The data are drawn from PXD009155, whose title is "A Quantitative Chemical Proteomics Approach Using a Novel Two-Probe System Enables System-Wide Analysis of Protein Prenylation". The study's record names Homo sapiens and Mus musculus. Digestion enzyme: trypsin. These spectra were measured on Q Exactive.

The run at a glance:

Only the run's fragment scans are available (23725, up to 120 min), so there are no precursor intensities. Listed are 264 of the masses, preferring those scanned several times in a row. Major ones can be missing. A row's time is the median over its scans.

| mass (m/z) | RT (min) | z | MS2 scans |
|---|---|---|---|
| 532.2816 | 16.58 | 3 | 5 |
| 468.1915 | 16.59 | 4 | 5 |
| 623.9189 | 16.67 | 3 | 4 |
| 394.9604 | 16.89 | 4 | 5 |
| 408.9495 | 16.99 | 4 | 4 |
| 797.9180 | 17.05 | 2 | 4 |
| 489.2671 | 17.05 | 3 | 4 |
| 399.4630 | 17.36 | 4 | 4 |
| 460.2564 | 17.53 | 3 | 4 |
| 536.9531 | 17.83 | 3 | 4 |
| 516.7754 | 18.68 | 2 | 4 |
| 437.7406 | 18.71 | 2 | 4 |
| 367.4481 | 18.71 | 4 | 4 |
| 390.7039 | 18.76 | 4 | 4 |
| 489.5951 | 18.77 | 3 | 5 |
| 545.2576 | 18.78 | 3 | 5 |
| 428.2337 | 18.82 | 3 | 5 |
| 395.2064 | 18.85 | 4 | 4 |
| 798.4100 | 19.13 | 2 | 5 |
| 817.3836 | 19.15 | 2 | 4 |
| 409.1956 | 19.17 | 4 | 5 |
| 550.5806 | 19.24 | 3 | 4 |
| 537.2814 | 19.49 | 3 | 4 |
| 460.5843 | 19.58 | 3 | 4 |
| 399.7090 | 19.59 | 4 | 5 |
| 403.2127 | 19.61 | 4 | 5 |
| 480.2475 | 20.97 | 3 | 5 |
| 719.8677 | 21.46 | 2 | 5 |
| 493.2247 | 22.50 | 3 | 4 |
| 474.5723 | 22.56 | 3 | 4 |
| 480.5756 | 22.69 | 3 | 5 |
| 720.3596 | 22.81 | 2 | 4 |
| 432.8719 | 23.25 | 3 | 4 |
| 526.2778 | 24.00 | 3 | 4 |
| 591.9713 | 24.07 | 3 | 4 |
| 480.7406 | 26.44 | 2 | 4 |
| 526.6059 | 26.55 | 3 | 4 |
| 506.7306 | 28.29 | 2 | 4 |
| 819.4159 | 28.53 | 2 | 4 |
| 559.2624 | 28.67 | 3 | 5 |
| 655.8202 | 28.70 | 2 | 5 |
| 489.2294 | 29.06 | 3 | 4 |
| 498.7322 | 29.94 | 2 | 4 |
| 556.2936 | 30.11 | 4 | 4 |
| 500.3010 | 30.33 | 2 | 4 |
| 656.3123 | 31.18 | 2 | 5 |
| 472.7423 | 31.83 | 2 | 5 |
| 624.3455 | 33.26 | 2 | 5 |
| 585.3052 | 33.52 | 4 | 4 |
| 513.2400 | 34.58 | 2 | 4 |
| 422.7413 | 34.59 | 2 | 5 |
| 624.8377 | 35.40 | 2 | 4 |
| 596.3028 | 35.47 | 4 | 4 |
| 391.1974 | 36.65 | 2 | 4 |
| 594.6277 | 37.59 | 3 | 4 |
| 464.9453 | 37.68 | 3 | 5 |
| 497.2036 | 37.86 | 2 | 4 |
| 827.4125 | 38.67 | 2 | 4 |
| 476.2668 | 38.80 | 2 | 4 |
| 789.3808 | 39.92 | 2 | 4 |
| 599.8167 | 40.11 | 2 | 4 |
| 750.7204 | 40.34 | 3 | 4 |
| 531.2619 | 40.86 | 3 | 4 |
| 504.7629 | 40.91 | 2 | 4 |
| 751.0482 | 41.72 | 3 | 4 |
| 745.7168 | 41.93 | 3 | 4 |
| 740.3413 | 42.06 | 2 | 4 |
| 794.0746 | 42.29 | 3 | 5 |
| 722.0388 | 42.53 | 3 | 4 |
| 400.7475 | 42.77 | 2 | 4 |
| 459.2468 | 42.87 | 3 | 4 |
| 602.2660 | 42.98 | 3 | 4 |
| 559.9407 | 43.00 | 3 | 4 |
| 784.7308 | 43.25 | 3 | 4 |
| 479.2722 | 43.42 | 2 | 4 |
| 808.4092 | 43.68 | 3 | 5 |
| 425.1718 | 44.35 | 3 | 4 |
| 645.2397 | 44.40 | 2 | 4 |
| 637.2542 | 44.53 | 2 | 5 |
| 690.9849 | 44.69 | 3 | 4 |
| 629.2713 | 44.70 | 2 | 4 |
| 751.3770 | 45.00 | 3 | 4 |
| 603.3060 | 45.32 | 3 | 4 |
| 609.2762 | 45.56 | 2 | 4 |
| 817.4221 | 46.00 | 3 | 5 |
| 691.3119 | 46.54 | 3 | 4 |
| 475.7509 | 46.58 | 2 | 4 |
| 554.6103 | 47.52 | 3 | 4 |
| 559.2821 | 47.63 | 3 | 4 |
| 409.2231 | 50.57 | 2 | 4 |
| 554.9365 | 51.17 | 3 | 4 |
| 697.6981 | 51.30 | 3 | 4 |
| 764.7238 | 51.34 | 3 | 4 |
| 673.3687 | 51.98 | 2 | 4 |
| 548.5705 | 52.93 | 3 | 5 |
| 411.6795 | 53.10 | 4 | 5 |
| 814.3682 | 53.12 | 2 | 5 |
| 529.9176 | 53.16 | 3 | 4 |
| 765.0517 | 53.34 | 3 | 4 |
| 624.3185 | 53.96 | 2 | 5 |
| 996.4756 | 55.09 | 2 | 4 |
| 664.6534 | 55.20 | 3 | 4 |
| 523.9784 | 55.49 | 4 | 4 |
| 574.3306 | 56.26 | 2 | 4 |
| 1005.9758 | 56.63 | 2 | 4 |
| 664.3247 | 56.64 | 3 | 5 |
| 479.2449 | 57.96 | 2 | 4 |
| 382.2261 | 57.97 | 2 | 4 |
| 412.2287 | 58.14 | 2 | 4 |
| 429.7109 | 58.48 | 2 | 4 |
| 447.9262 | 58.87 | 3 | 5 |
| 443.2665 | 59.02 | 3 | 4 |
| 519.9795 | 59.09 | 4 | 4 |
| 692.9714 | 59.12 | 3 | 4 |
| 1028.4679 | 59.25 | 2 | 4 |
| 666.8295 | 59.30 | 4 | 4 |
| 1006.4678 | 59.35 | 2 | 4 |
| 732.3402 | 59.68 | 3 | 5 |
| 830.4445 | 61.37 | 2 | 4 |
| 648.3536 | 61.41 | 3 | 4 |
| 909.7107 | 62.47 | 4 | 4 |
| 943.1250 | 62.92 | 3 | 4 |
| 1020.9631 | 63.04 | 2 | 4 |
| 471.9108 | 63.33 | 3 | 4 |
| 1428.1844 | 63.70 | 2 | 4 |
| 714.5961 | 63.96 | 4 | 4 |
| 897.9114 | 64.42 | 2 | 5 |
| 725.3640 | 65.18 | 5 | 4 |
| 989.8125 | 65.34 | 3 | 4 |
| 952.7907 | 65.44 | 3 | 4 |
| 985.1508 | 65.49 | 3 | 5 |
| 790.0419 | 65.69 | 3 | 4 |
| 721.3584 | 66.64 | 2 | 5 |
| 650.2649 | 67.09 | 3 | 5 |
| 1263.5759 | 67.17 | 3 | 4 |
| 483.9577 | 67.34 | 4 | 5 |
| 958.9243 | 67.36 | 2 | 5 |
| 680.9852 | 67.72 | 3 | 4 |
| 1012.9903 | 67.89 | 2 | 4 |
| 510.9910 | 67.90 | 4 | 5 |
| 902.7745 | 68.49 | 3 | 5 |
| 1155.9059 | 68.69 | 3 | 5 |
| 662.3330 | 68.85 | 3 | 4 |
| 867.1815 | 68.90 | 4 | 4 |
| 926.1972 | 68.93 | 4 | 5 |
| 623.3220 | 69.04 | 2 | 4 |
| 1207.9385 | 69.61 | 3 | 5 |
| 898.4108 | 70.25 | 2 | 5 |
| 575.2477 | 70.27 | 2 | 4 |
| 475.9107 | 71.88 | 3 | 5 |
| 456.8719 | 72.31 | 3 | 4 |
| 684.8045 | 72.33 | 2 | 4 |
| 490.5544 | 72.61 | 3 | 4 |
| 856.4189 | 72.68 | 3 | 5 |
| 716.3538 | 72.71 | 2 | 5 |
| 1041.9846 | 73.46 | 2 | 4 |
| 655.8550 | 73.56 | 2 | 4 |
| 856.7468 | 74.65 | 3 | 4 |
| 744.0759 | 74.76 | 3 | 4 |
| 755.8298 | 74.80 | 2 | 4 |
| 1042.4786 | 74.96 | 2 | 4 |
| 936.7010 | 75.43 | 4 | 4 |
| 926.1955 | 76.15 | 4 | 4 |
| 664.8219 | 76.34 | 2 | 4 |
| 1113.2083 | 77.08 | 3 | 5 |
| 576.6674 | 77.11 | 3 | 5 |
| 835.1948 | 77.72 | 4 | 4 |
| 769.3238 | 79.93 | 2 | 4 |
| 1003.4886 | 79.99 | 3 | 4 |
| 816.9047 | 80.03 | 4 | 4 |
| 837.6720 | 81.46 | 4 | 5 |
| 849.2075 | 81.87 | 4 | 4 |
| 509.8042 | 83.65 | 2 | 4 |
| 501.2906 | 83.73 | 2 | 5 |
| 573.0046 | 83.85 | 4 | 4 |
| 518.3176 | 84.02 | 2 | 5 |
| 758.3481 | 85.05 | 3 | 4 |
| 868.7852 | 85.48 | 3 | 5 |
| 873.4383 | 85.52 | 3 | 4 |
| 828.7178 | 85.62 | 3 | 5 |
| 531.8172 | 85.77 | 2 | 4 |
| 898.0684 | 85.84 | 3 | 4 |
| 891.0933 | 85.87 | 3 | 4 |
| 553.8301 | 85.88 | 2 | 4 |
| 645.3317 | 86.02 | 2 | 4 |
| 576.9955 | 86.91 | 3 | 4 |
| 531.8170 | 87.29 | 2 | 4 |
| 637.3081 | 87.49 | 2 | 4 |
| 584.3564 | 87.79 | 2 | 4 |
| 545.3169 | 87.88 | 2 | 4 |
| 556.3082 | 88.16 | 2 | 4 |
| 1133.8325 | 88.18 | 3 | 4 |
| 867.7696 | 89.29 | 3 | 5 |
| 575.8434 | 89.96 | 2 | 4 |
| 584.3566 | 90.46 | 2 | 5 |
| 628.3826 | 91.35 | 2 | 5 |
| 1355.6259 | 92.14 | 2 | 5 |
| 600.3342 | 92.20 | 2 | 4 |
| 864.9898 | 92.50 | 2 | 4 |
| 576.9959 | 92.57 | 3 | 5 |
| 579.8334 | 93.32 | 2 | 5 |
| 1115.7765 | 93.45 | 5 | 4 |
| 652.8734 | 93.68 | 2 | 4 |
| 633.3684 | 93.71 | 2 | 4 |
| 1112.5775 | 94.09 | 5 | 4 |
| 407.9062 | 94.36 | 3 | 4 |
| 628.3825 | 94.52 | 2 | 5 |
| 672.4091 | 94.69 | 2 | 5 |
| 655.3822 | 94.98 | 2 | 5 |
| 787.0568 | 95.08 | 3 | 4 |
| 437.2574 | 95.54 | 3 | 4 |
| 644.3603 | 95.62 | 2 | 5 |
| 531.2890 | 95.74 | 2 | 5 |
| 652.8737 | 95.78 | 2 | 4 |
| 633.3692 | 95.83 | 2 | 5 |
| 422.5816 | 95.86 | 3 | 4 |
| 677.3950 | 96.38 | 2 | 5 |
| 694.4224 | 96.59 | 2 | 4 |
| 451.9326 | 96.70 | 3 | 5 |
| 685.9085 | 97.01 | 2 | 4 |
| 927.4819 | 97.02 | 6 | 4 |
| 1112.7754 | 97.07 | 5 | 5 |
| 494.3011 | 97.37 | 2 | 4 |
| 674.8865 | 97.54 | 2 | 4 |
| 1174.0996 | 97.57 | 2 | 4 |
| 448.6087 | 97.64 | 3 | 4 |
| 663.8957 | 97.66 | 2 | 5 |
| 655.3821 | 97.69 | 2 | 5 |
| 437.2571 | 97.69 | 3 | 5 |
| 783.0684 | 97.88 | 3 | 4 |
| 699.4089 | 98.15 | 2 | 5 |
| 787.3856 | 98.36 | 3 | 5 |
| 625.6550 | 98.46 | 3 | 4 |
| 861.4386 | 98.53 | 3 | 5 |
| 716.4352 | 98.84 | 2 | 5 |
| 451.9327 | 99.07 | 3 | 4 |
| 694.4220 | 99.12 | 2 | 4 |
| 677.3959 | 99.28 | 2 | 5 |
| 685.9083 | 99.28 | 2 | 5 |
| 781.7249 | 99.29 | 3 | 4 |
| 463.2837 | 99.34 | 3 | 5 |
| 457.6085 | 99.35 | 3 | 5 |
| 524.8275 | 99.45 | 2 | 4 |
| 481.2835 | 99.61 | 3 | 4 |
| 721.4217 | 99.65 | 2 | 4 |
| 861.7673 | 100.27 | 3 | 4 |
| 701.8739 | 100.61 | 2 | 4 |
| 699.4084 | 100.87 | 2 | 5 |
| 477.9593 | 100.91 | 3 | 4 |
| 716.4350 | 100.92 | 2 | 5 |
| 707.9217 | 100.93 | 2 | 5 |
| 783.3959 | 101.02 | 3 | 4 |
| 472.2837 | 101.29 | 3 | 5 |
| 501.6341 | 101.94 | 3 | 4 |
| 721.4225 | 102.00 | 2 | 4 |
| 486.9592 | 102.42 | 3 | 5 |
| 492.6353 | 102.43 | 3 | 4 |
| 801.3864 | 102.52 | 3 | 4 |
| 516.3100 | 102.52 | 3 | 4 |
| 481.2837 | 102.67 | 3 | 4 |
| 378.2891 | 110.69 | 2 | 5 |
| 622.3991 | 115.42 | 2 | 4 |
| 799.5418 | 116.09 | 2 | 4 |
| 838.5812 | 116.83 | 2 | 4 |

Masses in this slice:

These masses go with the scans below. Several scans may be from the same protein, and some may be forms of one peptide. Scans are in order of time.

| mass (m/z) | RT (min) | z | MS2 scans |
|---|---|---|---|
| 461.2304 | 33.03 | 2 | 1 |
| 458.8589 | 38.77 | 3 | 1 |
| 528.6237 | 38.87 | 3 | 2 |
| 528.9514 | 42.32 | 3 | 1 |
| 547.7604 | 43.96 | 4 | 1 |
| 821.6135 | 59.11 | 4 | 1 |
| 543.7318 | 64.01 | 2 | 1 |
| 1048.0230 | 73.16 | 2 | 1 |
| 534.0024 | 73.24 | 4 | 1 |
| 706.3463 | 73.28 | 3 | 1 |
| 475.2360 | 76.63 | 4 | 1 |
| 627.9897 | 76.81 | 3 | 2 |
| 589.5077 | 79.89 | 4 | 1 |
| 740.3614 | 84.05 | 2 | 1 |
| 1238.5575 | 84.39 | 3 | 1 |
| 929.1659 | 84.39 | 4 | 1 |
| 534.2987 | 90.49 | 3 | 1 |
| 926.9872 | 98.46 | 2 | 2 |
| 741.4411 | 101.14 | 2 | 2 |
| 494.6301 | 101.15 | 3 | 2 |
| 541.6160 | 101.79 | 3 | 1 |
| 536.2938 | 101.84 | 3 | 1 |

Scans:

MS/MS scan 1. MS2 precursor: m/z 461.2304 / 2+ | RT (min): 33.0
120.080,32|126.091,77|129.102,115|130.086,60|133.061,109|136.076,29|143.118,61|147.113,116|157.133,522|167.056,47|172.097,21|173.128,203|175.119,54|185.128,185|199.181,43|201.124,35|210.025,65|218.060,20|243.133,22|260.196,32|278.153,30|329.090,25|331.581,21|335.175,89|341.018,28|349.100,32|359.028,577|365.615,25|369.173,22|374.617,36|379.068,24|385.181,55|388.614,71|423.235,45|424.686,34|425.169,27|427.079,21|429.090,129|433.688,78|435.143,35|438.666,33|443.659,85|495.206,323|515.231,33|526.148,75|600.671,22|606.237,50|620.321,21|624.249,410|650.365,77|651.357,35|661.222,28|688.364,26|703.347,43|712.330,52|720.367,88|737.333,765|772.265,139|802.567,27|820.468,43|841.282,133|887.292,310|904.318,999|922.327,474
What each peak is: 147.113: y1 +K | 278.153: y2 +M | 335.175: y3 +G | 495.206: y4 +C(+57.02) | 624.249: y5 +E | 737.333: y6 +I | 369.173: y6²⁺ | 185.128: b2 +AL | 129.102: y1-H2O | 130.086: y1-NH3 | 606.237: y5-H2O | 157.133: a2 | 349.100: C(+57.02)GM internal
First choice: ALIEC(+57.02)GMK
Probability: 99%
Not ruled out: none found

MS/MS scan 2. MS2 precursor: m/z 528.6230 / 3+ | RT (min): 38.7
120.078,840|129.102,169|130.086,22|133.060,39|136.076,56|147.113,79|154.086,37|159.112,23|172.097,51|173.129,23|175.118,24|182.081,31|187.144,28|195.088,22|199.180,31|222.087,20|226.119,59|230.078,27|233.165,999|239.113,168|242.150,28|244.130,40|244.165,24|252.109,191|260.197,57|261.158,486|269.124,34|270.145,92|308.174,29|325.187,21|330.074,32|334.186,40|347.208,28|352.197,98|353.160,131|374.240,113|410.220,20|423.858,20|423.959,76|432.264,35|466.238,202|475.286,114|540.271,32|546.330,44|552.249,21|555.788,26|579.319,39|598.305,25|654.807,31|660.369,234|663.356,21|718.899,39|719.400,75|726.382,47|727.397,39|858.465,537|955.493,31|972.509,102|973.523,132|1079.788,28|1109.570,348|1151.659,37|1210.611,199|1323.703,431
What each peak is: 147.113: y1 +K | 546.330: y5 | 660.369: y6 +N | 858.465: y8 +PT | 972.509: y9 +N | 718.899: y13²⁺ | 261.158: b2 +FL | 374.240: b3 +I | 475.286: b4 +T | 726.382: b6 +HN | 1109.570: b10 | 1210.611: b11 +T | 1323.703: b12 +L | 129.102: y1-H2O | 130.086: y1-NH3 | 244.130: y2-NH3 | 955.493: y9-NH3 | 233.165: a2 | 239.113: TH internal | 252.109: HN internal | 334.186: ITH-H2O internal | 352.197: ITH internal | 466.238: ITHN internal
First choice: FLITHNPTNATLNK
Probability: 99%
Not ruled out: none found

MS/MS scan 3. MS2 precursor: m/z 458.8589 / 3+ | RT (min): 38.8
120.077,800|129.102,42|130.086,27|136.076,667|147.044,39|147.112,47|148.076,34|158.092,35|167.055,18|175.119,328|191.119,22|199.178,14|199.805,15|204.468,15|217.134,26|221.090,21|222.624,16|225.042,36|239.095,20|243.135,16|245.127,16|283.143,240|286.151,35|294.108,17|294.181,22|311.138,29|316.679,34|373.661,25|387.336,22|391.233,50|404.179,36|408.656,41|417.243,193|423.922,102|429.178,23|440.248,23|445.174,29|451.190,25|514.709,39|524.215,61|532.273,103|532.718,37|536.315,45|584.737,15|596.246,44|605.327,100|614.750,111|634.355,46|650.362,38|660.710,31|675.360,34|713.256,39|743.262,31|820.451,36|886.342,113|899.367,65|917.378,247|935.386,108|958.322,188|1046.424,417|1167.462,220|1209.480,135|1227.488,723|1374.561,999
What each peak is: 175.119: y1 +R | 417.243: y3 +LE | 532.273: y4 +D | 935.386: y7 +E(+37.95)VH | 532.718: y8²⁺ +E | 1227.488: y9 +Y | 311.138: b2 +FY | 958.322: b7 | 158.092: y1-NH3 | 286.151: y2-H2O | 917.378: y7-H2O | 1046.424: y8-H2O | 1209.480: y9-H2O | 283.143: a2 | 1374.561: parent | 243.135: LE internal | 136.076: Y immonium
First choice: FYEEVHDLER and a calcium ion in place of two protons (+37.947 Da), position not fixed by the fragments
Probability: 90%
Not ruled out: none found

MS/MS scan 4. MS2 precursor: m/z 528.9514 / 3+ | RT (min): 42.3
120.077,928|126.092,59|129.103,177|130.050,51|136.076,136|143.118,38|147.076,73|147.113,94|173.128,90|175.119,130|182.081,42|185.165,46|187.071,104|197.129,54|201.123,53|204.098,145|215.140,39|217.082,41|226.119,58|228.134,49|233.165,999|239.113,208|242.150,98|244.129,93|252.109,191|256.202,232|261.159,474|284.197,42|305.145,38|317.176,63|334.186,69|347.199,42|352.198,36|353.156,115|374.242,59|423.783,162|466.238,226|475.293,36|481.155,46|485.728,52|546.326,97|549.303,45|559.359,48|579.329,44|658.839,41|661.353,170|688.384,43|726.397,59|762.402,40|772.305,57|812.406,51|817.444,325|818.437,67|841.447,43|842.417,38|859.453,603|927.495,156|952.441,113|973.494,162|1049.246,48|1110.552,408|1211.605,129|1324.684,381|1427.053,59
Relative to scan 2, the neutral mass is about 0.99 Da heavier. Recurring here: that scan's b2, b3, b4, b6, y1 and y5. Moved by the same mass: that scan's b10 to 1110.552, b11 to 1211.605, b12 to 1324.684, y6 to 661.353, y8 to 859.453.
What each peak is: 147.113: y1 +K | 546.326: y5 | 661.353: y6 +N(+0.98) | 762.402: y7 +T | 859.453: y8 +P | 973.494: y9 +N | 261.159: b2 +FL | 374.242: b3 +I | 475.293: b4 +T | 726.397: b6 +HN | 1110.552: b10 | 1211.605: b11 +T | 1324.684: b12 +L | 129.103: y1-H2O | 244.129: y2-NH3 | 841.447: y8-H2O | 842.417: y8-NH3 | 233.165: a2 | 187.071: N(+0.98)A internal | 197.129: IT-H2O internal | 215.140: IT internal | 217.082: TN(+0.98) internal | 228.134: LN internal | 239.113: TH internal | 252.109: HN internal | 334.186: ITH-H2O internal | 352.198: ITH internal | 353.156: THN internal | 466.238: ITHN internal
First choice: FLITHNPTN(+0.98)ATLNK
Probability: 95%
Not ruled out: none found

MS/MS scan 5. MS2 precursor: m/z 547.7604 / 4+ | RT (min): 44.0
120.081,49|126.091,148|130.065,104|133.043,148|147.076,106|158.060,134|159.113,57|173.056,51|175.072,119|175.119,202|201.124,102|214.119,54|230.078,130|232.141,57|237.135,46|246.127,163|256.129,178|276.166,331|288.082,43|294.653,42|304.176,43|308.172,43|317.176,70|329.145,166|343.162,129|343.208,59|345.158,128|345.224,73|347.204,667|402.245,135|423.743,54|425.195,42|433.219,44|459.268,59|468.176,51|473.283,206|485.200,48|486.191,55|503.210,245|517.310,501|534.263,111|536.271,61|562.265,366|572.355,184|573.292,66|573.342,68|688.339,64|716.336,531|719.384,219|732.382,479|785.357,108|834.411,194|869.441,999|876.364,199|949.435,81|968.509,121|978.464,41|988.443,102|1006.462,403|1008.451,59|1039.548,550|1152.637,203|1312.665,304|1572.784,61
What each peak is: 175.119: y1 +R | 232.141: y2 +G | 345.224: y3 +L | 402.245: y4 +G | 473.283: y5 +A | 572.355: y6 +V | 732.382: y7 +C(+57.02) | 869.441: y8 +H | 968.509: y9 +V | 1039.548: y10 +A | 1152.637: y11 +I | 1312.665: y12 +C(+57.02) | 304.176: b2 +FR | 433.219: b3 +E | 562.265: b4 +E | 716.336: b6 +PG | 876.364: b7 +C(+57.02) | 534.263: a4 | 688.339: a6 | 237.135: VH internal | 308.172: AVH internal | 345.158: C(+57.02)IA internal | 120.081: F immonium | 133.043: C(cam) immonium
First choice: FREEPGC(+57.02)C(+57.02)IAVHC(+57.02)VAGLGR
Probability: 99%
Not ruled out: none found

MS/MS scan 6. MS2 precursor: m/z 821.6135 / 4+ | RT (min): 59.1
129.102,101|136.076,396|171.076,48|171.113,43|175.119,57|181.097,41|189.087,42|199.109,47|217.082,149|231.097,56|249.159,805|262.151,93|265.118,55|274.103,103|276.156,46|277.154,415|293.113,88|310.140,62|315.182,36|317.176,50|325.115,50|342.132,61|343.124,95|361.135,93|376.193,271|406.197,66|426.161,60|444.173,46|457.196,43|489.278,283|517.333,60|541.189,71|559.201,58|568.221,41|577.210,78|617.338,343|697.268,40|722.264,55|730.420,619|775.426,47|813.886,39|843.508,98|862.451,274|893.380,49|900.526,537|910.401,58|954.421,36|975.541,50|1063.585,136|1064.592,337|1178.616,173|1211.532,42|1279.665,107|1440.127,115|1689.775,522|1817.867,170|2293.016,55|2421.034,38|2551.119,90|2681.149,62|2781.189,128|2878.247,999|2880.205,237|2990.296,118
What each peak is: 276.156: y2 +EK | 517.333: y4 +LK | 775.426: y6 +EE | 862.451: y7 +S | 975.541: y8 +I | 1689.775: y14 | 1817.867: y15 +K | 2293.016: y18 +C(+57.02)EW | 1211.532: y19²⁺ +E | 2551.119: y20 +E | 2781.189: y22 +TE | 2878.247: y23 +P | 277.154: b2 +IY | 406.197: b3 +E | 2880.205: b23 | 129.102: y1-H2O | 315.182: y5-NH3²⁺ | 2990.296: b24-H2O | 249.159: a2 | 171.113: PT-CO internal | 181.097: PT-H2O internal | 189.087: SE-CO internal | 199.109: PT internal | 217.082: SE internal | 231.097: TE internal | 265.118: YE-CO internal | 293.113: YE internal | 342.132: PDE internal | 457.196: EPTE internal | 136.076: Y immonium
First choice: IYEPTEEEC(+57.02)EWKPDEEDEISEELKEK
Probability: 99%
Not ruled out: none found

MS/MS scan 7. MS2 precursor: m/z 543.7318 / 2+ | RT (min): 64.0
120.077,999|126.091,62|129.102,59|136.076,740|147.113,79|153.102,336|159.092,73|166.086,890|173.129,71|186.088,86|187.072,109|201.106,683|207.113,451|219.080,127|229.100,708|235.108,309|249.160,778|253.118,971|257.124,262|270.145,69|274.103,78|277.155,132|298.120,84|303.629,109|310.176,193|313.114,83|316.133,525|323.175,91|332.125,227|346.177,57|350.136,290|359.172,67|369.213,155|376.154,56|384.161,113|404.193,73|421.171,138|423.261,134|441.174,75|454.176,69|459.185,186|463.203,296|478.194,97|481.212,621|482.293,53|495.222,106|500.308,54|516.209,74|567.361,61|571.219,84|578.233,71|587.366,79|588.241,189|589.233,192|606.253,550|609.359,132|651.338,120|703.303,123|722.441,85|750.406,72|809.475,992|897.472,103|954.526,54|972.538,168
What each peak is: 166.086: y1 +F | 253.118: y2 +S | 384.161: y3 +M | 481.212: y4 +P | 235.108: b2 +FS | 350.136: b3 +D | 421.171: b4 +A | 478.194: b5 +G | 606.253: b6 +Q | 703.303: b7 +P | 463.203: y4-H2O | 332.125: b3-H2O | 588.241: b6-H2O | 207.113: a2 | 257.124: AGQ internal | 274.103: SDA internal | 298.120: PMS-H2O internal | 316.133: PMS internal
First choice: FSDAGQPMSF
Probability: 99%
Not ruled out: none found

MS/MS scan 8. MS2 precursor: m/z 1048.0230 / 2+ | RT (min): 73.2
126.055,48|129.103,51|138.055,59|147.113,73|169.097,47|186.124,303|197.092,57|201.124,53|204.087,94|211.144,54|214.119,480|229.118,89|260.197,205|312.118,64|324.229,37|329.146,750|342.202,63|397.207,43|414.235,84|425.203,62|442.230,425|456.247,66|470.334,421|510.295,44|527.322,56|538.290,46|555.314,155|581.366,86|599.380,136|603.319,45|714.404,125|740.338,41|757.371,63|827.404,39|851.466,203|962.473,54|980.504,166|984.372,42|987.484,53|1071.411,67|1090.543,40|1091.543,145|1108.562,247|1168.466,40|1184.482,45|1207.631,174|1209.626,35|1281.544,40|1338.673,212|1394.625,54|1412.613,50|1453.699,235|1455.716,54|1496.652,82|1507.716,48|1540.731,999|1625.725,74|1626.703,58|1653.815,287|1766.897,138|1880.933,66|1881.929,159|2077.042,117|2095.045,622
What each peak is: 147.113: y1 +K | 260.197: y2 +L | 470.334: y4 +PI | 599.380: y5 +E | 714.404: y6 +D | 851.466: y7 +H | 980.504: y8 +E | 1108.562: y9 +Q | 1207.631: y10 +V | 1338.673: y11 +M | 1453.699: y12 +D | 1540.731: y13 +S | 1653.815: y14 +L | 827.404: y14²⁺ | 1766.897: y15 +L | 1881.929: y16 +D | 214.119: b2 +NV | 329.146: b3 +D | 442.230: b4 +L | 555.314: b5 +L | 757.371: b7 +SD | 987.484: b9 +MV | 1625.725: b14 | 129.103: y1-H2O | 581.366: y5-H2O | 1090.543: y9-H2O | 1091.543: y9-NH3 | 197.092: b2-NH3 | 312.118: b3-NH3 | 425.203: b4-NH3 | 538.290: b5-NH3 | 186.124: a2 | 414.235: a4 | 527.322: a5 | 2095.045: parent | 201.124: LS internal | 211.144: PI internal | 229.118: DL internal | 324.229: PIL internal | 342.202: DLL internal
First choice: NVDLLSDMVQEHDEPILK
Probability: 99%
Not ruled out: none found

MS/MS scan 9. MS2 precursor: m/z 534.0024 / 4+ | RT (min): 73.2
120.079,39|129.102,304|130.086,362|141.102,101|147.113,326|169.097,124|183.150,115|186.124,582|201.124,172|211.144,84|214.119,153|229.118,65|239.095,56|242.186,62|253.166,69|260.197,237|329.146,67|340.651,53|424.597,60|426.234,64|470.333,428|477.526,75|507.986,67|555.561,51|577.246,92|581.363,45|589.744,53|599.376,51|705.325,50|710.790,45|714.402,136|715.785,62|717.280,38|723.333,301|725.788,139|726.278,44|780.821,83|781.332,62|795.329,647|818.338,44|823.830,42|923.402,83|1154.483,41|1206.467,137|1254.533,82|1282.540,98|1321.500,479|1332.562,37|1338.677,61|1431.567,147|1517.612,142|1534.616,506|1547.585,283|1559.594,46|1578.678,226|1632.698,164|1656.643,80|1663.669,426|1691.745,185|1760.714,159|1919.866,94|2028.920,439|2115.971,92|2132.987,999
Relative to scan 8, this peptide measures about 37.95 Da heavier. Recurring here: that scan's b2, b3, y1, y2, y4, y5, y6 and y11. Moved by the same mass: scan 8's b14 to 1663.669, y13 to 1578.678, y14 to 1691.745, y16 to 1919.866.
What each peak is: 147.113: y1 +K | 260.197: y2 +L | 470.333: y4 +PI | 599.376: y5 +E | 714.402: y6 +D | 426.234: y7²⁺ +H | 1338.677: y11 | 1578.678: y13 +SD(+37.95) | 1691.745: y14 +L | 1919.866: y16 +DL | 214.119: b2 +NV | 329.146: b3 +D | 1282.540: b11 | 1534.616: b13 +HD | 1663.669: b14 +E | 1760.714: b15 +P | 129.102: y1-H2O | 130.086: y1-NH3 | 242.186: y2-H2O | 581.363: y5-H2O | 781.332: y13-NH3²⁺ | 186.124: a2 | 1254.533: a11 | 2132.987: parent | 183.150: PI-CO internal | 201.124: LS internal | 211.144: PI internal | 229.118: DL internal
First choice: NVDLLSDMVQEHDEPILK with a calcium ion in place of two protons (+37.947 Da); the site is not settled
Probability: 90%
Not ruled out: none found

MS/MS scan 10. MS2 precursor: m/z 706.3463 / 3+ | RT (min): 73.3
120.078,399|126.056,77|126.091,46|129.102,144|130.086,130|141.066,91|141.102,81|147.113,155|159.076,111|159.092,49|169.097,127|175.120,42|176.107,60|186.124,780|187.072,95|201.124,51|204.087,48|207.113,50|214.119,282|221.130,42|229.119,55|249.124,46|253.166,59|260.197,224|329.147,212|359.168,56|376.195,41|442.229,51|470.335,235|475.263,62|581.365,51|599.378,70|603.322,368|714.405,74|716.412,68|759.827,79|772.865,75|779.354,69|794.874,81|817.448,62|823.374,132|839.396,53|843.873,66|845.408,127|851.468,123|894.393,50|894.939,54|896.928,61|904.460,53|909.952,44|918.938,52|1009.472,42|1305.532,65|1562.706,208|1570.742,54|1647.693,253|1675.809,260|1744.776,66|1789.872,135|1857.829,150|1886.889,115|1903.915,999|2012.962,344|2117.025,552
Relative to scan 8, the neutral mass is about 21.99 Da heavier. The peaks in common include scan 8's b3, b4, y1, y2, y4, y5, y6 and y7. Moved by the same mass: that scan's b7 to 779.354, b9 to 1009.472, b14 to 1647.693, y13 to 1562.706, y14 to 1675.809.
What each peak is: 147.113: y1 +K | 260.197: y2 +L | 470.335: y4 +PI | 599.378: y5 +E | 714.405: y6 +D | 851.468: y7 +H | 1562.706: y13 | 1675.809: y14 +L | 894.939: y15²⁺ +L | 1903.915: y16 +D | 214.119: b2 +NV | 329.147: b3 +D | 442.229: b4 +L | 779.354: b7 +LSD(+21.98) | 1009.472: b9 +MV | 759.827: b13²⁺ | 1647.693: b14 +E | 1857.829: b16 +PI | 129.102: y1-H2O | 130.086: y1-NH3 | 581.365: y5-H2O | 772.865: y13-H2O²⁺ | 1886.889: y16-NH3 | 186.124: a2 | 2117.025: parent | 201.124: LS internal | 229.119: DL internal
First choice: NVDLLSDMVQEHDEPILK with a sodium ion in place of a proton (+21.982 Da); the site is not settled
Probability: 90%
Not ruled out: none found

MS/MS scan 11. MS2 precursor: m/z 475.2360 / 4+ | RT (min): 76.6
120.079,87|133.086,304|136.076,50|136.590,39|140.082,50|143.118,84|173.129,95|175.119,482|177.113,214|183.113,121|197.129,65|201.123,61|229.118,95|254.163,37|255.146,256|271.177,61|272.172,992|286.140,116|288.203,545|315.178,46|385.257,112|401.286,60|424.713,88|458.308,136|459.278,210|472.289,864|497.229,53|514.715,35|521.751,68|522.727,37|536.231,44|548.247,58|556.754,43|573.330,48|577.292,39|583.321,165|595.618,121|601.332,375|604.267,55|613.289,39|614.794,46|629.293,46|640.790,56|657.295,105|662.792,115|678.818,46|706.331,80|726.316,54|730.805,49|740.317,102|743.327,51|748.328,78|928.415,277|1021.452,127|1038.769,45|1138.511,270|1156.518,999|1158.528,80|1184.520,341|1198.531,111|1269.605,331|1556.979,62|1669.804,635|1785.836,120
What each peak is: 175.119: y1 +R | 272.172: y2 +P | 136.590: y2²⁺ | 385.257: y3 +L | 472.289: y4 +S | 601.332: y5 +E | 1669.804: y15 | 229.118: b2 +LD | 286.140: b3 +G | 1021.452: b10 | 1184.520: b11 +Y | 254.163: y2-H2O | 255.146: y2-NH3 | 583.321: y5-H2O | 201.123: a2 | 1156.518: a11 | 136.076: Y immonium
First choice: LDGLVETPTGYIESLPR + a calcium ion in place of two protons (+37.947 Da) (site open)
Probability: 90%
Not ruled out: none found

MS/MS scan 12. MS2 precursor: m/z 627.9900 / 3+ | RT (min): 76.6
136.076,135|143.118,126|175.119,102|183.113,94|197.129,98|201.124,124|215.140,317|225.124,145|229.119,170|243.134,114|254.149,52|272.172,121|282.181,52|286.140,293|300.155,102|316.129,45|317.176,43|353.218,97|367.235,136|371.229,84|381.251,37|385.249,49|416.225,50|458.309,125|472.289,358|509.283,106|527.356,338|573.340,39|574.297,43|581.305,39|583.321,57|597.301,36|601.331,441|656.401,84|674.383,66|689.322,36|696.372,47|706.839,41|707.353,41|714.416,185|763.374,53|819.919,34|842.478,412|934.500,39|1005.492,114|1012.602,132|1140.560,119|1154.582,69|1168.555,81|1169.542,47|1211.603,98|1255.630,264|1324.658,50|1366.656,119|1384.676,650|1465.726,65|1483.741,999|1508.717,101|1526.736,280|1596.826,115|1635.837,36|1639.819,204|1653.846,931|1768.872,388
What each peak is: no ion series assigned
First choice: unknown

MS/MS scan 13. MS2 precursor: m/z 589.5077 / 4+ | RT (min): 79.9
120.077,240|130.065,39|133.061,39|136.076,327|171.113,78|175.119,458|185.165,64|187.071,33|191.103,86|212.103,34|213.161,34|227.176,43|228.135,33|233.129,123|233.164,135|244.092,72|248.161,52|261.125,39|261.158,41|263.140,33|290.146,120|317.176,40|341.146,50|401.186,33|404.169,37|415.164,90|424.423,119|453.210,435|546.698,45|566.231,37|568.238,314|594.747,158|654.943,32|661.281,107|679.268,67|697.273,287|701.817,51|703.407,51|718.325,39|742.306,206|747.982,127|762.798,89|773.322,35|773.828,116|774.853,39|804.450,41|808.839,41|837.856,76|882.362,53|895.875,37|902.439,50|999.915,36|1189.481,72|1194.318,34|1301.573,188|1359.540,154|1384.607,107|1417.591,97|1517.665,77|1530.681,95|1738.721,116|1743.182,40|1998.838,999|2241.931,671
What each peak is: 175.119: y1 +R | 290.146: y2 +D | 453.210: y3 +Y | 568.238: y4 +D | 697.273: y5 +E | 882.362: y7 +GQ | 762.798: y13²⁺ | 1738.721: y15 +TL | 1998.838: y17 +PY | 999.915: y17²⁺ | 2241.931: y20 +GGE | 171.113: b2 +IG | 228.135: b3 +G | 1301.573: b12 | 1530.681: b15 +TAG | 679.268: y5-H2O | 404.169: y6-H2O²⁺ | 1384.607: b13-H2O | 187.071: GE internal | 233.129: PY-CO internal | 233.164: LF-CO internal | 244.092: GGE internal | 261.125: PY internal | 261.158: LF internal | 341.146: GGEP internal | 136.076: Y immonium
First choice: IGGEPYTLGLFDTAGQEDYDR with a calcium ion in place of two protons (+37.947 Da) (unlocalised)
Probability: 90%
Not ruled out: none found

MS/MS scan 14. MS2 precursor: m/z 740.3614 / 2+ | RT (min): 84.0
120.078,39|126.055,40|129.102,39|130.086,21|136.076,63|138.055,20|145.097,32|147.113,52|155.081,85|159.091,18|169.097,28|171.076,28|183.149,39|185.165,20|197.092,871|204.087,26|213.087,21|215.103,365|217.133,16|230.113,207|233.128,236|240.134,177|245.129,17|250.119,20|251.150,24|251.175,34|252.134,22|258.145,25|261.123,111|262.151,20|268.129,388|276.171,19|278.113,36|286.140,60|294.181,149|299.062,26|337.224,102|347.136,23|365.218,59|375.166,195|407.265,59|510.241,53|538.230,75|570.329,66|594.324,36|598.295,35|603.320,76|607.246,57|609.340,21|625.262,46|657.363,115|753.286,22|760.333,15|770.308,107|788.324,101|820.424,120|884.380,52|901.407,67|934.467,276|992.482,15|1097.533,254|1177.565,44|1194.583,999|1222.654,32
What each peak is: 147.113: y1 +K | 294.181: y2 +F | 407.265: y3 +I | 570.329: y4 +Y | 657.363: y5 +S | 820.424: y6 +Y | 934.467: y7 +N | 1097.533: y8 +Y | 1194.583: y9 +P | 215.103: b2 +(+42.01)-AT | 286.140: b3 +A | 129.102: y1-H2O | 130.086: y1-NH3 | 276.171: y2-H2O | 1177.565: y9-NH3 | 197.092: b2-H2O | 268.129: b3-H2O | 258.145: a3 | 169.097: AP internal | 233.128: PY-CO internal | 250.119: YN-CO internal | 261.123: PY internal | 278.113: YN internal | 375.166: PYN internal | 538.230: PYNY internal | 625.262: PYNYS internal | 788.324: PYNYSY internal | 136.076: Y immonium
First choice: (+42.01)-ATAPYNYSYIFK
Probability: 99%
Not ruled out: none found

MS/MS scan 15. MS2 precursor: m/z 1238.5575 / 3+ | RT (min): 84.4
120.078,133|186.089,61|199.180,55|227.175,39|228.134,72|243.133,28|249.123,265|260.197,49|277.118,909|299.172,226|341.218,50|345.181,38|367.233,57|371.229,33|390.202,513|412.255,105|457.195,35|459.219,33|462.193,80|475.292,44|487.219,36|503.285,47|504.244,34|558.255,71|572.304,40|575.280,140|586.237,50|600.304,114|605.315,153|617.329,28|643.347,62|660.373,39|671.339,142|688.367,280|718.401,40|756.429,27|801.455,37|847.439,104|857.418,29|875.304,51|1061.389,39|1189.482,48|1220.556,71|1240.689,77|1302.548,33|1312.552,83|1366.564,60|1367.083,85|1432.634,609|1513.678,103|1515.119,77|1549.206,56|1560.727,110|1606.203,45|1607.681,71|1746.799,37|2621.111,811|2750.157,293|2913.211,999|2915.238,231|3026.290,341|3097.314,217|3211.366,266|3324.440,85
What each peak is: 260.197: y2 +LK | 605.315: y5 +SEE | 718.401: y6 +I | 847.439: y7 +E | 1220.556: y10 +EED | 1432.634: y12 +PD | 1560.727: y13 +K | 1746.799: y14 +W | 2621.111: y21 | 2750.157: y22 +E | 2913.211: y23 +Y | 3026.290: y24 +I | 3097.314: y25 +A | 3211.366: y26 +N | 1606.203: y26²⁺ | 3324.440: y27 +I | 277.118: b2 +FE | 390.202: b3 +I | 503.285: b4 +I | 617.329: b5 +N | 688.367: b6 +A | 801.455: b7 +I | 371.229: y3-H2O | 1302.548: y21-NH3²⁺ | 1366.564: y22-H2O²⁺ | 600.304: b5-NH3 | 671.339: b6-NH3 | 249.123: a2 | 475.292: a4 | 660.373: a6 | 186.089: NA internal | 199.180: II-CO internal | 227.175: II internal | 228.134: IN internal | 243.133: EI internal | 299.172: INA internal | 341.218: IIN internal | 412.255: IINA internal | 457.195: EPTE internal | 586.237: PTEEE internal
First choice: FEIINAIYEPTEEEC(+57.02)EWKPDEEDEISEELK
Probability: 99%
Not ruled out: none found

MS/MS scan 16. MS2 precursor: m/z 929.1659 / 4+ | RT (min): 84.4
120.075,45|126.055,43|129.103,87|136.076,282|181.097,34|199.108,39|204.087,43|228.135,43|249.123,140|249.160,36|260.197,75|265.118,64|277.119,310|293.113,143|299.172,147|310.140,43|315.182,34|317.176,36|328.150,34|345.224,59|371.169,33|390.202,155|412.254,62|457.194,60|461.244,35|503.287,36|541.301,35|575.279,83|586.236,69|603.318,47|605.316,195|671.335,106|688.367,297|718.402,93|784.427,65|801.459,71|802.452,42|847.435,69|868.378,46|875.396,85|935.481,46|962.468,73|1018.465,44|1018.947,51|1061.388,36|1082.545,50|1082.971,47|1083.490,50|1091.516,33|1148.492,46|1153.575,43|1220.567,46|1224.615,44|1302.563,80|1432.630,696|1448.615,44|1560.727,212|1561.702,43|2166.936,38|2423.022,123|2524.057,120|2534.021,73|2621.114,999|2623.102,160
Same neutral mass as scan 15, in a different charge state and at about the same time. Shared peaks include scan 15's y2, y5, y6, y7, y10, y12, y13 and y21.
What each peak is: 260.197: y2 +LK | 605.316: y5 +SEE | 718.402: y6 +I | 847.435: y7 +E | 962.468: y8 +D | 1091.516: y9 +E | 1220.567: y10 +E | 1432.630: y12 +PD | 1560.727: y13 +K | 1082.971: y17²⁺ | 2423.022: y19 +EE | 2524.057: y20 +T | 2621.114: y21 +P | 277.119: b2 +FE | 390.202: b3 +I | 503.287: b4 +I | 688.367: b6 +NA | 801.459: b7 +I | 129.103: y1-H2O | 1302.563: y21-NH3²⁺ | 1448.615: y23-NH3²⁺ | 671.335: b6-NH3 | 784.427: b7-NH3 | 249.123: a2 | 181.097: PT-H2O internal | 199.108: PT internal | 228.135: IN internal | 265.118: YE-CO internal | 293.113: YE internal | 299.172: INA internal | 310.140: EPT-H2O internal | 315.182: WK internal | 328.150: EPT internal | 412.254: IINA internal | 457.194: EPTE internal | 586.236: PTEEE internal | 136.076: Y immonium
First choice: FEIINAIYEPTEEEC(+57.02)EWKPDEEDEISEELK
Probability: 99%
Not ruled out: none found

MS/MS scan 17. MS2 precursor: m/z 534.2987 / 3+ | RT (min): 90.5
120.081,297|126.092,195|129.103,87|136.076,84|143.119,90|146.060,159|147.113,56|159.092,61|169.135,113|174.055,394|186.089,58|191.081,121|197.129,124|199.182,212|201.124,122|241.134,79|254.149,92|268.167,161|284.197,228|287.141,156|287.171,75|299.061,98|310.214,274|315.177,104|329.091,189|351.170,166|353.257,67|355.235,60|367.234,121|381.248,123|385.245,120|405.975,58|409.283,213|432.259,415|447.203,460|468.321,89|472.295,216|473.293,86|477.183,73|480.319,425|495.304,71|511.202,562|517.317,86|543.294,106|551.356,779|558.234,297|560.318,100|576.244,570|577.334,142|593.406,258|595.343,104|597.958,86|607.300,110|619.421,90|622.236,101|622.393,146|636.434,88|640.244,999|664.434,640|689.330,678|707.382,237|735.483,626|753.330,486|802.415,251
What each peak is: 147.113: y1 +K | 351.170: y3 +GM(+15.99) | 511.202: y4 +C(+57.02) | 640.244: y5 +E | 753.330: y6 +I | 268.167: b3 +APV | 381.248: b4 +L | 480.319: b5 +V | 551.356: b6 +A | 664.434: b7 +L | 735.483: b8 +A | 129.103: y1-H2O | 287.171: y3-CH4SO | 447.203: y4-CH4SO | 576.244: y5-CH4SO | 622.236: y5-H2O | 689.330: y6-CH4SO | 802.415: y7-CH4SO | 353.257: a4 | 284.197: LVA internal | 310.214: PVL internal | 355.235: VALA internal | 409.283: PVLV internal | 593.406: PVLVAL internal
First choice: APVLVALALIEC(+57.02)GM(+15.99)K
Probability: 99%
Not ruled out: none found

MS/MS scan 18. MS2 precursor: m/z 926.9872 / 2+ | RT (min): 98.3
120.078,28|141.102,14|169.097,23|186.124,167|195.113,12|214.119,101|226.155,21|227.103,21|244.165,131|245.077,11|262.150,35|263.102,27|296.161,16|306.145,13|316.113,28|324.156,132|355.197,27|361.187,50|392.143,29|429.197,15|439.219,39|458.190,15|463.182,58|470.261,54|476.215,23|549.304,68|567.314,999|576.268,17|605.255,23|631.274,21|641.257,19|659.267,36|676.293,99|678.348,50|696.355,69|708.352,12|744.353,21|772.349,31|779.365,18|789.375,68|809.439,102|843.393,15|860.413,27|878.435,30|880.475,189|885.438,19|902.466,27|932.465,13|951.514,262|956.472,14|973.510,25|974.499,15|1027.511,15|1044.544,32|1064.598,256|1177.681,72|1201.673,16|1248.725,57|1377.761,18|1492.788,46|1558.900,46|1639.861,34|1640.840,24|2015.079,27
What each peak is: 244.165: y2 +PK | 470.261: y4 +PE | 567.314: y5 +P | 696.355: y6 +E | 809.439: y7 +L | 880.475: y8 +A | 951.514: y9 +A | 1064.598: y10 +L | 1177.681: y11 +I | 1248.725: y12 +A | 1377.761: y13 +E | 1492.788: y14 +D | 1639.861: y15 +F | 214.119: b2 +NV | 361.187: b3 +F | 476.215: b4 +D | 605.255: b5 +E | 676.293: b6 +A | 789.375: b7 +I | 902.466: b8 +L | 1044.544: b10 +AA | 226.155: y2-H2O | 355.197: y3-H2O | 549.304: y5-H2O | 678.348: y6-H2O | 659.267: b6-NH3 | 772.349: b7-NH3 | 885.438: b8-NH3 | 956.472: b9-NH3 | 1027.511: b10-NH3 | 186.124: a2 | 195.113: PP internal | 227.103: EP internal | 245.077: DE internal | 263.102: FD internal | 306.145: EPP-H2O internal | 316.113: DEA internal | 324.156: EPP internal | 392.143: FDE internal | 429.197: DEAI internal | 463.182: FDEA internal
First choice: NVFDEAILAALEPPEPK
Probability: 99%
Not ruled out: none found

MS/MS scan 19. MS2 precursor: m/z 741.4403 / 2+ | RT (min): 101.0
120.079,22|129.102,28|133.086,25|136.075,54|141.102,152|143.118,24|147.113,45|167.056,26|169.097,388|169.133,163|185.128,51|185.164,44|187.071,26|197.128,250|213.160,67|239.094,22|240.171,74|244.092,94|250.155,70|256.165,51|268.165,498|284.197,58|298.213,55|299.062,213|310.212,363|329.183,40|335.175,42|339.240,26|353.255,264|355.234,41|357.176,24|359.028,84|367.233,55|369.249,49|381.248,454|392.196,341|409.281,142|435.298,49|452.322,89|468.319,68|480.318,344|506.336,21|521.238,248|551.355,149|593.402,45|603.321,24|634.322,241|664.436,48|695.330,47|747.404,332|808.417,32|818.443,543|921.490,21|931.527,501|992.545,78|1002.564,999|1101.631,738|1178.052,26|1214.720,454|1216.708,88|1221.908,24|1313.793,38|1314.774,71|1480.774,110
What each peak is: 147.113: y1 +K | 335.175: y3 +GM | 392.196: y4 +G | 521.238: y5 +E | 634.322: y6 +I | 747.404: y7 +L | 818.443: y8 +A | 931.527: y9 +L | 1002.564: y10 +A | 1101.631: y11 +V | 1214.720: y12 +L | 1313.793: y13 +V | 169.097: b2 +AP | 268.165: b3 +V | 381.248: b4 +L | 480.318: b5 +V | 551.355: b6 +A | 664.436: b7 +L | 129.102: y1-H2O | 250.155: b3-H2O | 141.102: a2 | 240.171: a3 | 353.255: a4 | 452.322: a5 | 169.133: PV-CO internal | 185.128: AL internal | 185.164: VL-CO internal | 187.071: EG internal | 197.128: PV internal | 213.160: VL internal | 244.092: EGG internal | 256.165: ALA internal | 284.197: LVA internal | 298.213: LAL internal | 310.212: PVL internal | 355.234: VALA internal | 357.176: IEGG internal | 369.249: ALAL internal | 409.281: PVLV internal | 593.402: PVLVAL internal
First choice: APVLVALALIEGGMK
Probability: 99%
Not ruled out: none found

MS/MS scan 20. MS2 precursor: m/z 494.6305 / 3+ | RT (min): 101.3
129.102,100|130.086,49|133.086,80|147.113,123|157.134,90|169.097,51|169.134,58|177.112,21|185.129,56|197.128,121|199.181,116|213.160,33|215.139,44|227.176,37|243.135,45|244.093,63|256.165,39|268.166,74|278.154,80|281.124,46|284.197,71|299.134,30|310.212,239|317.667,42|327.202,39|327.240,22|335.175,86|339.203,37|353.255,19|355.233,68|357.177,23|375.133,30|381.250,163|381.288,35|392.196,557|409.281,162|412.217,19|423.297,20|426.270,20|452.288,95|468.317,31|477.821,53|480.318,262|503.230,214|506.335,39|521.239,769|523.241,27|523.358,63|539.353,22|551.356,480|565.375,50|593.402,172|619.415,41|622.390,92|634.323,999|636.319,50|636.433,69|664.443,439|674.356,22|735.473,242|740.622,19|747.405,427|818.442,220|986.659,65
Same neutral mass as scan 19, at another charge and at about the same time. Shared peaks include that scan's b7, y1, y3, y4, y5, y6, y7 and y8.
What each peak is: 147.113: y1 +K | 278.154: y2 +M | 335.175: y3 +G | 392.196: y4 +G | 521.239: y5 +E | 634.323: y6 +I | 317.667: y6²⁺ | 747.405: y7 +L | 818.442: y8 +A | 169.097: b2 +AP | 268.166: b3 +V | 381.250: b4 +L | 480.318: b5 +V | 551.356: b6 +A | 664.443: b7 +L | 735.473: b8 +A | 129.102: y1-H2O | 130.086: y1-NH3 | 503.230: y5-H2O | 353.255: a4 | 523.358: a6 | 157.134: AL-CO internal | 169.134: PV-CO internal | 185.129: AL internal | 197.128: PV internal | 199.181: LI-CO internal | 213.160: VL internal | 215.139: IE-CO internal | 227.176: LI internal | 243.135: IE internal | 244.093: EGG internal | 256.165: ALA internal | 284.197: LVA internal | 310.212: PVL internal | 355.233: VALA internal | 357.177: IEGG internal | 375.133: EGGM internal | 409.281: PVLV internal | 593.402: PVLVAL internal
First choice: APVLVALALIEGGMK
Probability: 99%
Not ruled out: none found

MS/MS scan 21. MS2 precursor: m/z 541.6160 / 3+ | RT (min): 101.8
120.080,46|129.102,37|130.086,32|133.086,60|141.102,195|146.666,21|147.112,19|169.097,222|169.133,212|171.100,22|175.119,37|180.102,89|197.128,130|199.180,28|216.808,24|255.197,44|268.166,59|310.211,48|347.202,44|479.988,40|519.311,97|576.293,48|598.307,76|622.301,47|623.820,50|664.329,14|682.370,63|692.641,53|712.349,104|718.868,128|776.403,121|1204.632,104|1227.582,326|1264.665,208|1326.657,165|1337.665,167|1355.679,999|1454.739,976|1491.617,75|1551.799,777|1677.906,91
What each peak is: no ion series assigned
First choice: none found

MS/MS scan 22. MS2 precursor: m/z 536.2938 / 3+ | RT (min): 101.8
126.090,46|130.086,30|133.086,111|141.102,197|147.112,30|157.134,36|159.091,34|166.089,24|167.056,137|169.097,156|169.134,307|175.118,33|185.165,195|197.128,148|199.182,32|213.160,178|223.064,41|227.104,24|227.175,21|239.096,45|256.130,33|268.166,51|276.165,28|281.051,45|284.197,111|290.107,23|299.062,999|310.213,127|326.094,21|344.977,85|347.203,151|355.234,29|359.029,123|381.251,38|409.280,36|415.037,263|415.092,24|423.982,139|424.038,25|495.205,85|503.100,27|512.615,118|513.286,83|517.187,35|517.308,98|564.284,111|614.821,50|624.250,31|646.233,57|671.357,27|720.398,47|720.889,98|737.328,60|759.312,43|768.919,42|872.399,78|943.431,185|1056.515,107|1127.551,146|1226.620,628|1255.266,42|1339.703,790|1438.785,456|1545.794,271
Against scan 17, this peptide measures about 5.99 Da heavier. Recurring here: that scan's b3, b4 and y1. Moved by the same mass: scan 17's y5 to 646.233, y6 to 759.312.
What each peak is: 147.112: y1 +K | 495.205: y4 +C(+57.02)GM | 646.233: y5 +E(+21.98) | 759.312: y6 +I | 872.399: y7 +L | 943.431: y8 +A | 1056.515: y9 +L | 1127.551: y10 +A | 564.284: y10²⁺ | 1226.620: y11 +V | 1339.703: y12 +L | 1438.785: y13 +V | 512.615: y14³⁺ +P | 169.097: b2 +AP | 268.166: b3 +V | 381.251: b4 +L | 130.086: y1-NH3 | 141.102: a2 | 169.134: PV-CO internal | 185.165: VL-CO internal | 197.128: PV internal | 199.182: LI-CO internal | 213.160: VL internal | 227.175: LI internal | 284.197: LVA internal | 310.213: PVL internal | 355.234: VALA internal | 409.280: PVLV internal
First choice: APVLVALALIEC(+57.02)GMK + a sodium ion in place of a proton (+21.982 Da) (site open)
Probability: 90%
Not ruled out: none found

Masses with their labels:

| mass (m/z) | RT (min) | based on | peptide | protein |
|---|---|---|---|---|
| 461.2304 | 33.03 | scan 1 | ALIEC(+57.02)GMK | PTP4A2 |
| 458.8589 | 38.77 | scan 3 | FYEEVHDLER and a calcium ion in place of two protons (+37.947 Da), position not fixed by the fragments | NAP1L1 (or a close relative) |
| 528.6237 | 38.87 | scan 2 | FLITHNPTNATLNK | PTP4A2 (or a close relative) |
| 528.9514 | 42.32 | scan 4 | FLITHNPTN(+0.98)ATLNK | PTP4A2 (or a close relative) |
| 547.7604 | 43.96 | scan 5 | FREEPGC(+57.02)C(+57.02)IAVHC(+57.02)VAGLGR | PTP4A1 |
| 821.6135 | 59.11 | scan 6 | IYEPTEEEC(+57.02)EWKPDEEDEISEELKEK | NAP1L1 |
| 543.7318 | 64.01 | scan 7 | FSDAGQPMSF | NAP1L1 |
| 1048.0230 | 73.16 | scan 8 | NVDLLSDMVQEHDEPILK | NAP1L1 |
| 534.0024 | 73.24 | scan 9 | NVDLLSDMVQEHDEPILK + a calcium ion in place of two protons (+37.947 Da) (site open) | NAP1L1 |
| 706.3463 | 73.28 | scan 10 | NVDLLSDMVQEHDEPILK with a sodium ion in place of a proton (+21.982 Da) (unlocalised) | NAP1L1 |
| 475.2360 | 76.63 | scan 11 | LDGLVETPTGYIESLPR plus a calcium ion in place of two protons (+37.947 Da), site not determined | NAP1L1 |
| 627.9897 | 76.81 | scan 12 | not assigned | - |
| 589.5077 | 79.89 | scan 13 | IGGEPYTLGLFDTAGQEDYDR, carrying a calcium ion in place of two protons (+37.947 Da) at an undetermined site | CDC42 |
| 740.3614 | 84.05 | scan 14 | (+42.01)-ATAPYNYSYIFK | RAB14 |
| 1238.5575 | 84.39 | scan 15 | FEIINAIYEPTEEEC(+57.02)EWKPDEEDEISEELK | NAP1L1 |
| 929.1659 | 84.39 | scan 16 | FEIINAIYEPTEEEC(+57.02)EWKPDEEDEISEELK | NAP1L1 |
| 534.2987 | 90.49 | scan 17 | APVLVALALIEC(+57.02)GM(+15.99)K | PTP4A2 |
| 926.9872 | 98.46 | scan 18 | NVFDEAILAALEPPEPK | CDC42 |
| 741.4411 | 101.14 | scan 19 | APVLVALALIEGGMK | PTP4A1 |
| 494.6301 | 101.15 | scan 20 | APVLVALALIEGGMK | PTP4A1 |
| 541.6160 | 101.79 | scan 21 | not assigned | - |
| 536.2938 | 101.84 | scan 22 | APVLVALALIEC(+57.02)GMK with a sodium ion in place of a proton (+21.982 Da); the site is not settled | PTP4A2 |

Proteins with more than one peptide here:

- Scans 1, 2, 4, 17 and 22: 3 peptides of Protein tyrosine phosphatase type IVA 2 (PTP4A2, Q12974). These scans cover residues 16-29 and 108-122 of its 167 residues. 1 of the peptides could also come from a close relative.
- Scans 3, 6, 7, 8, 9, 10, 11, 15 and 16: 6 peptides of Nucleosome assembly protein 1-like 1 (NAP1L1, P55209). These scans cover residues 56-72, 95-104, 118-149, 177-194 and 203-212 of its 391 residues. 1 of the peptides could also come from a close relative.
- Scans 5, 19 and 20: 2 peptides of Protein tyrosine phosphatase type IVA 1 (PTP4A1, Q93096). These scans cover residues 92-125 of its 173 residues.
- Scans 13 and 18: 2 peptides of Cell division control protein 42 homolog (CDC42, P60953). These scans cover residues 46-66 and 167-183 of its 191 residues.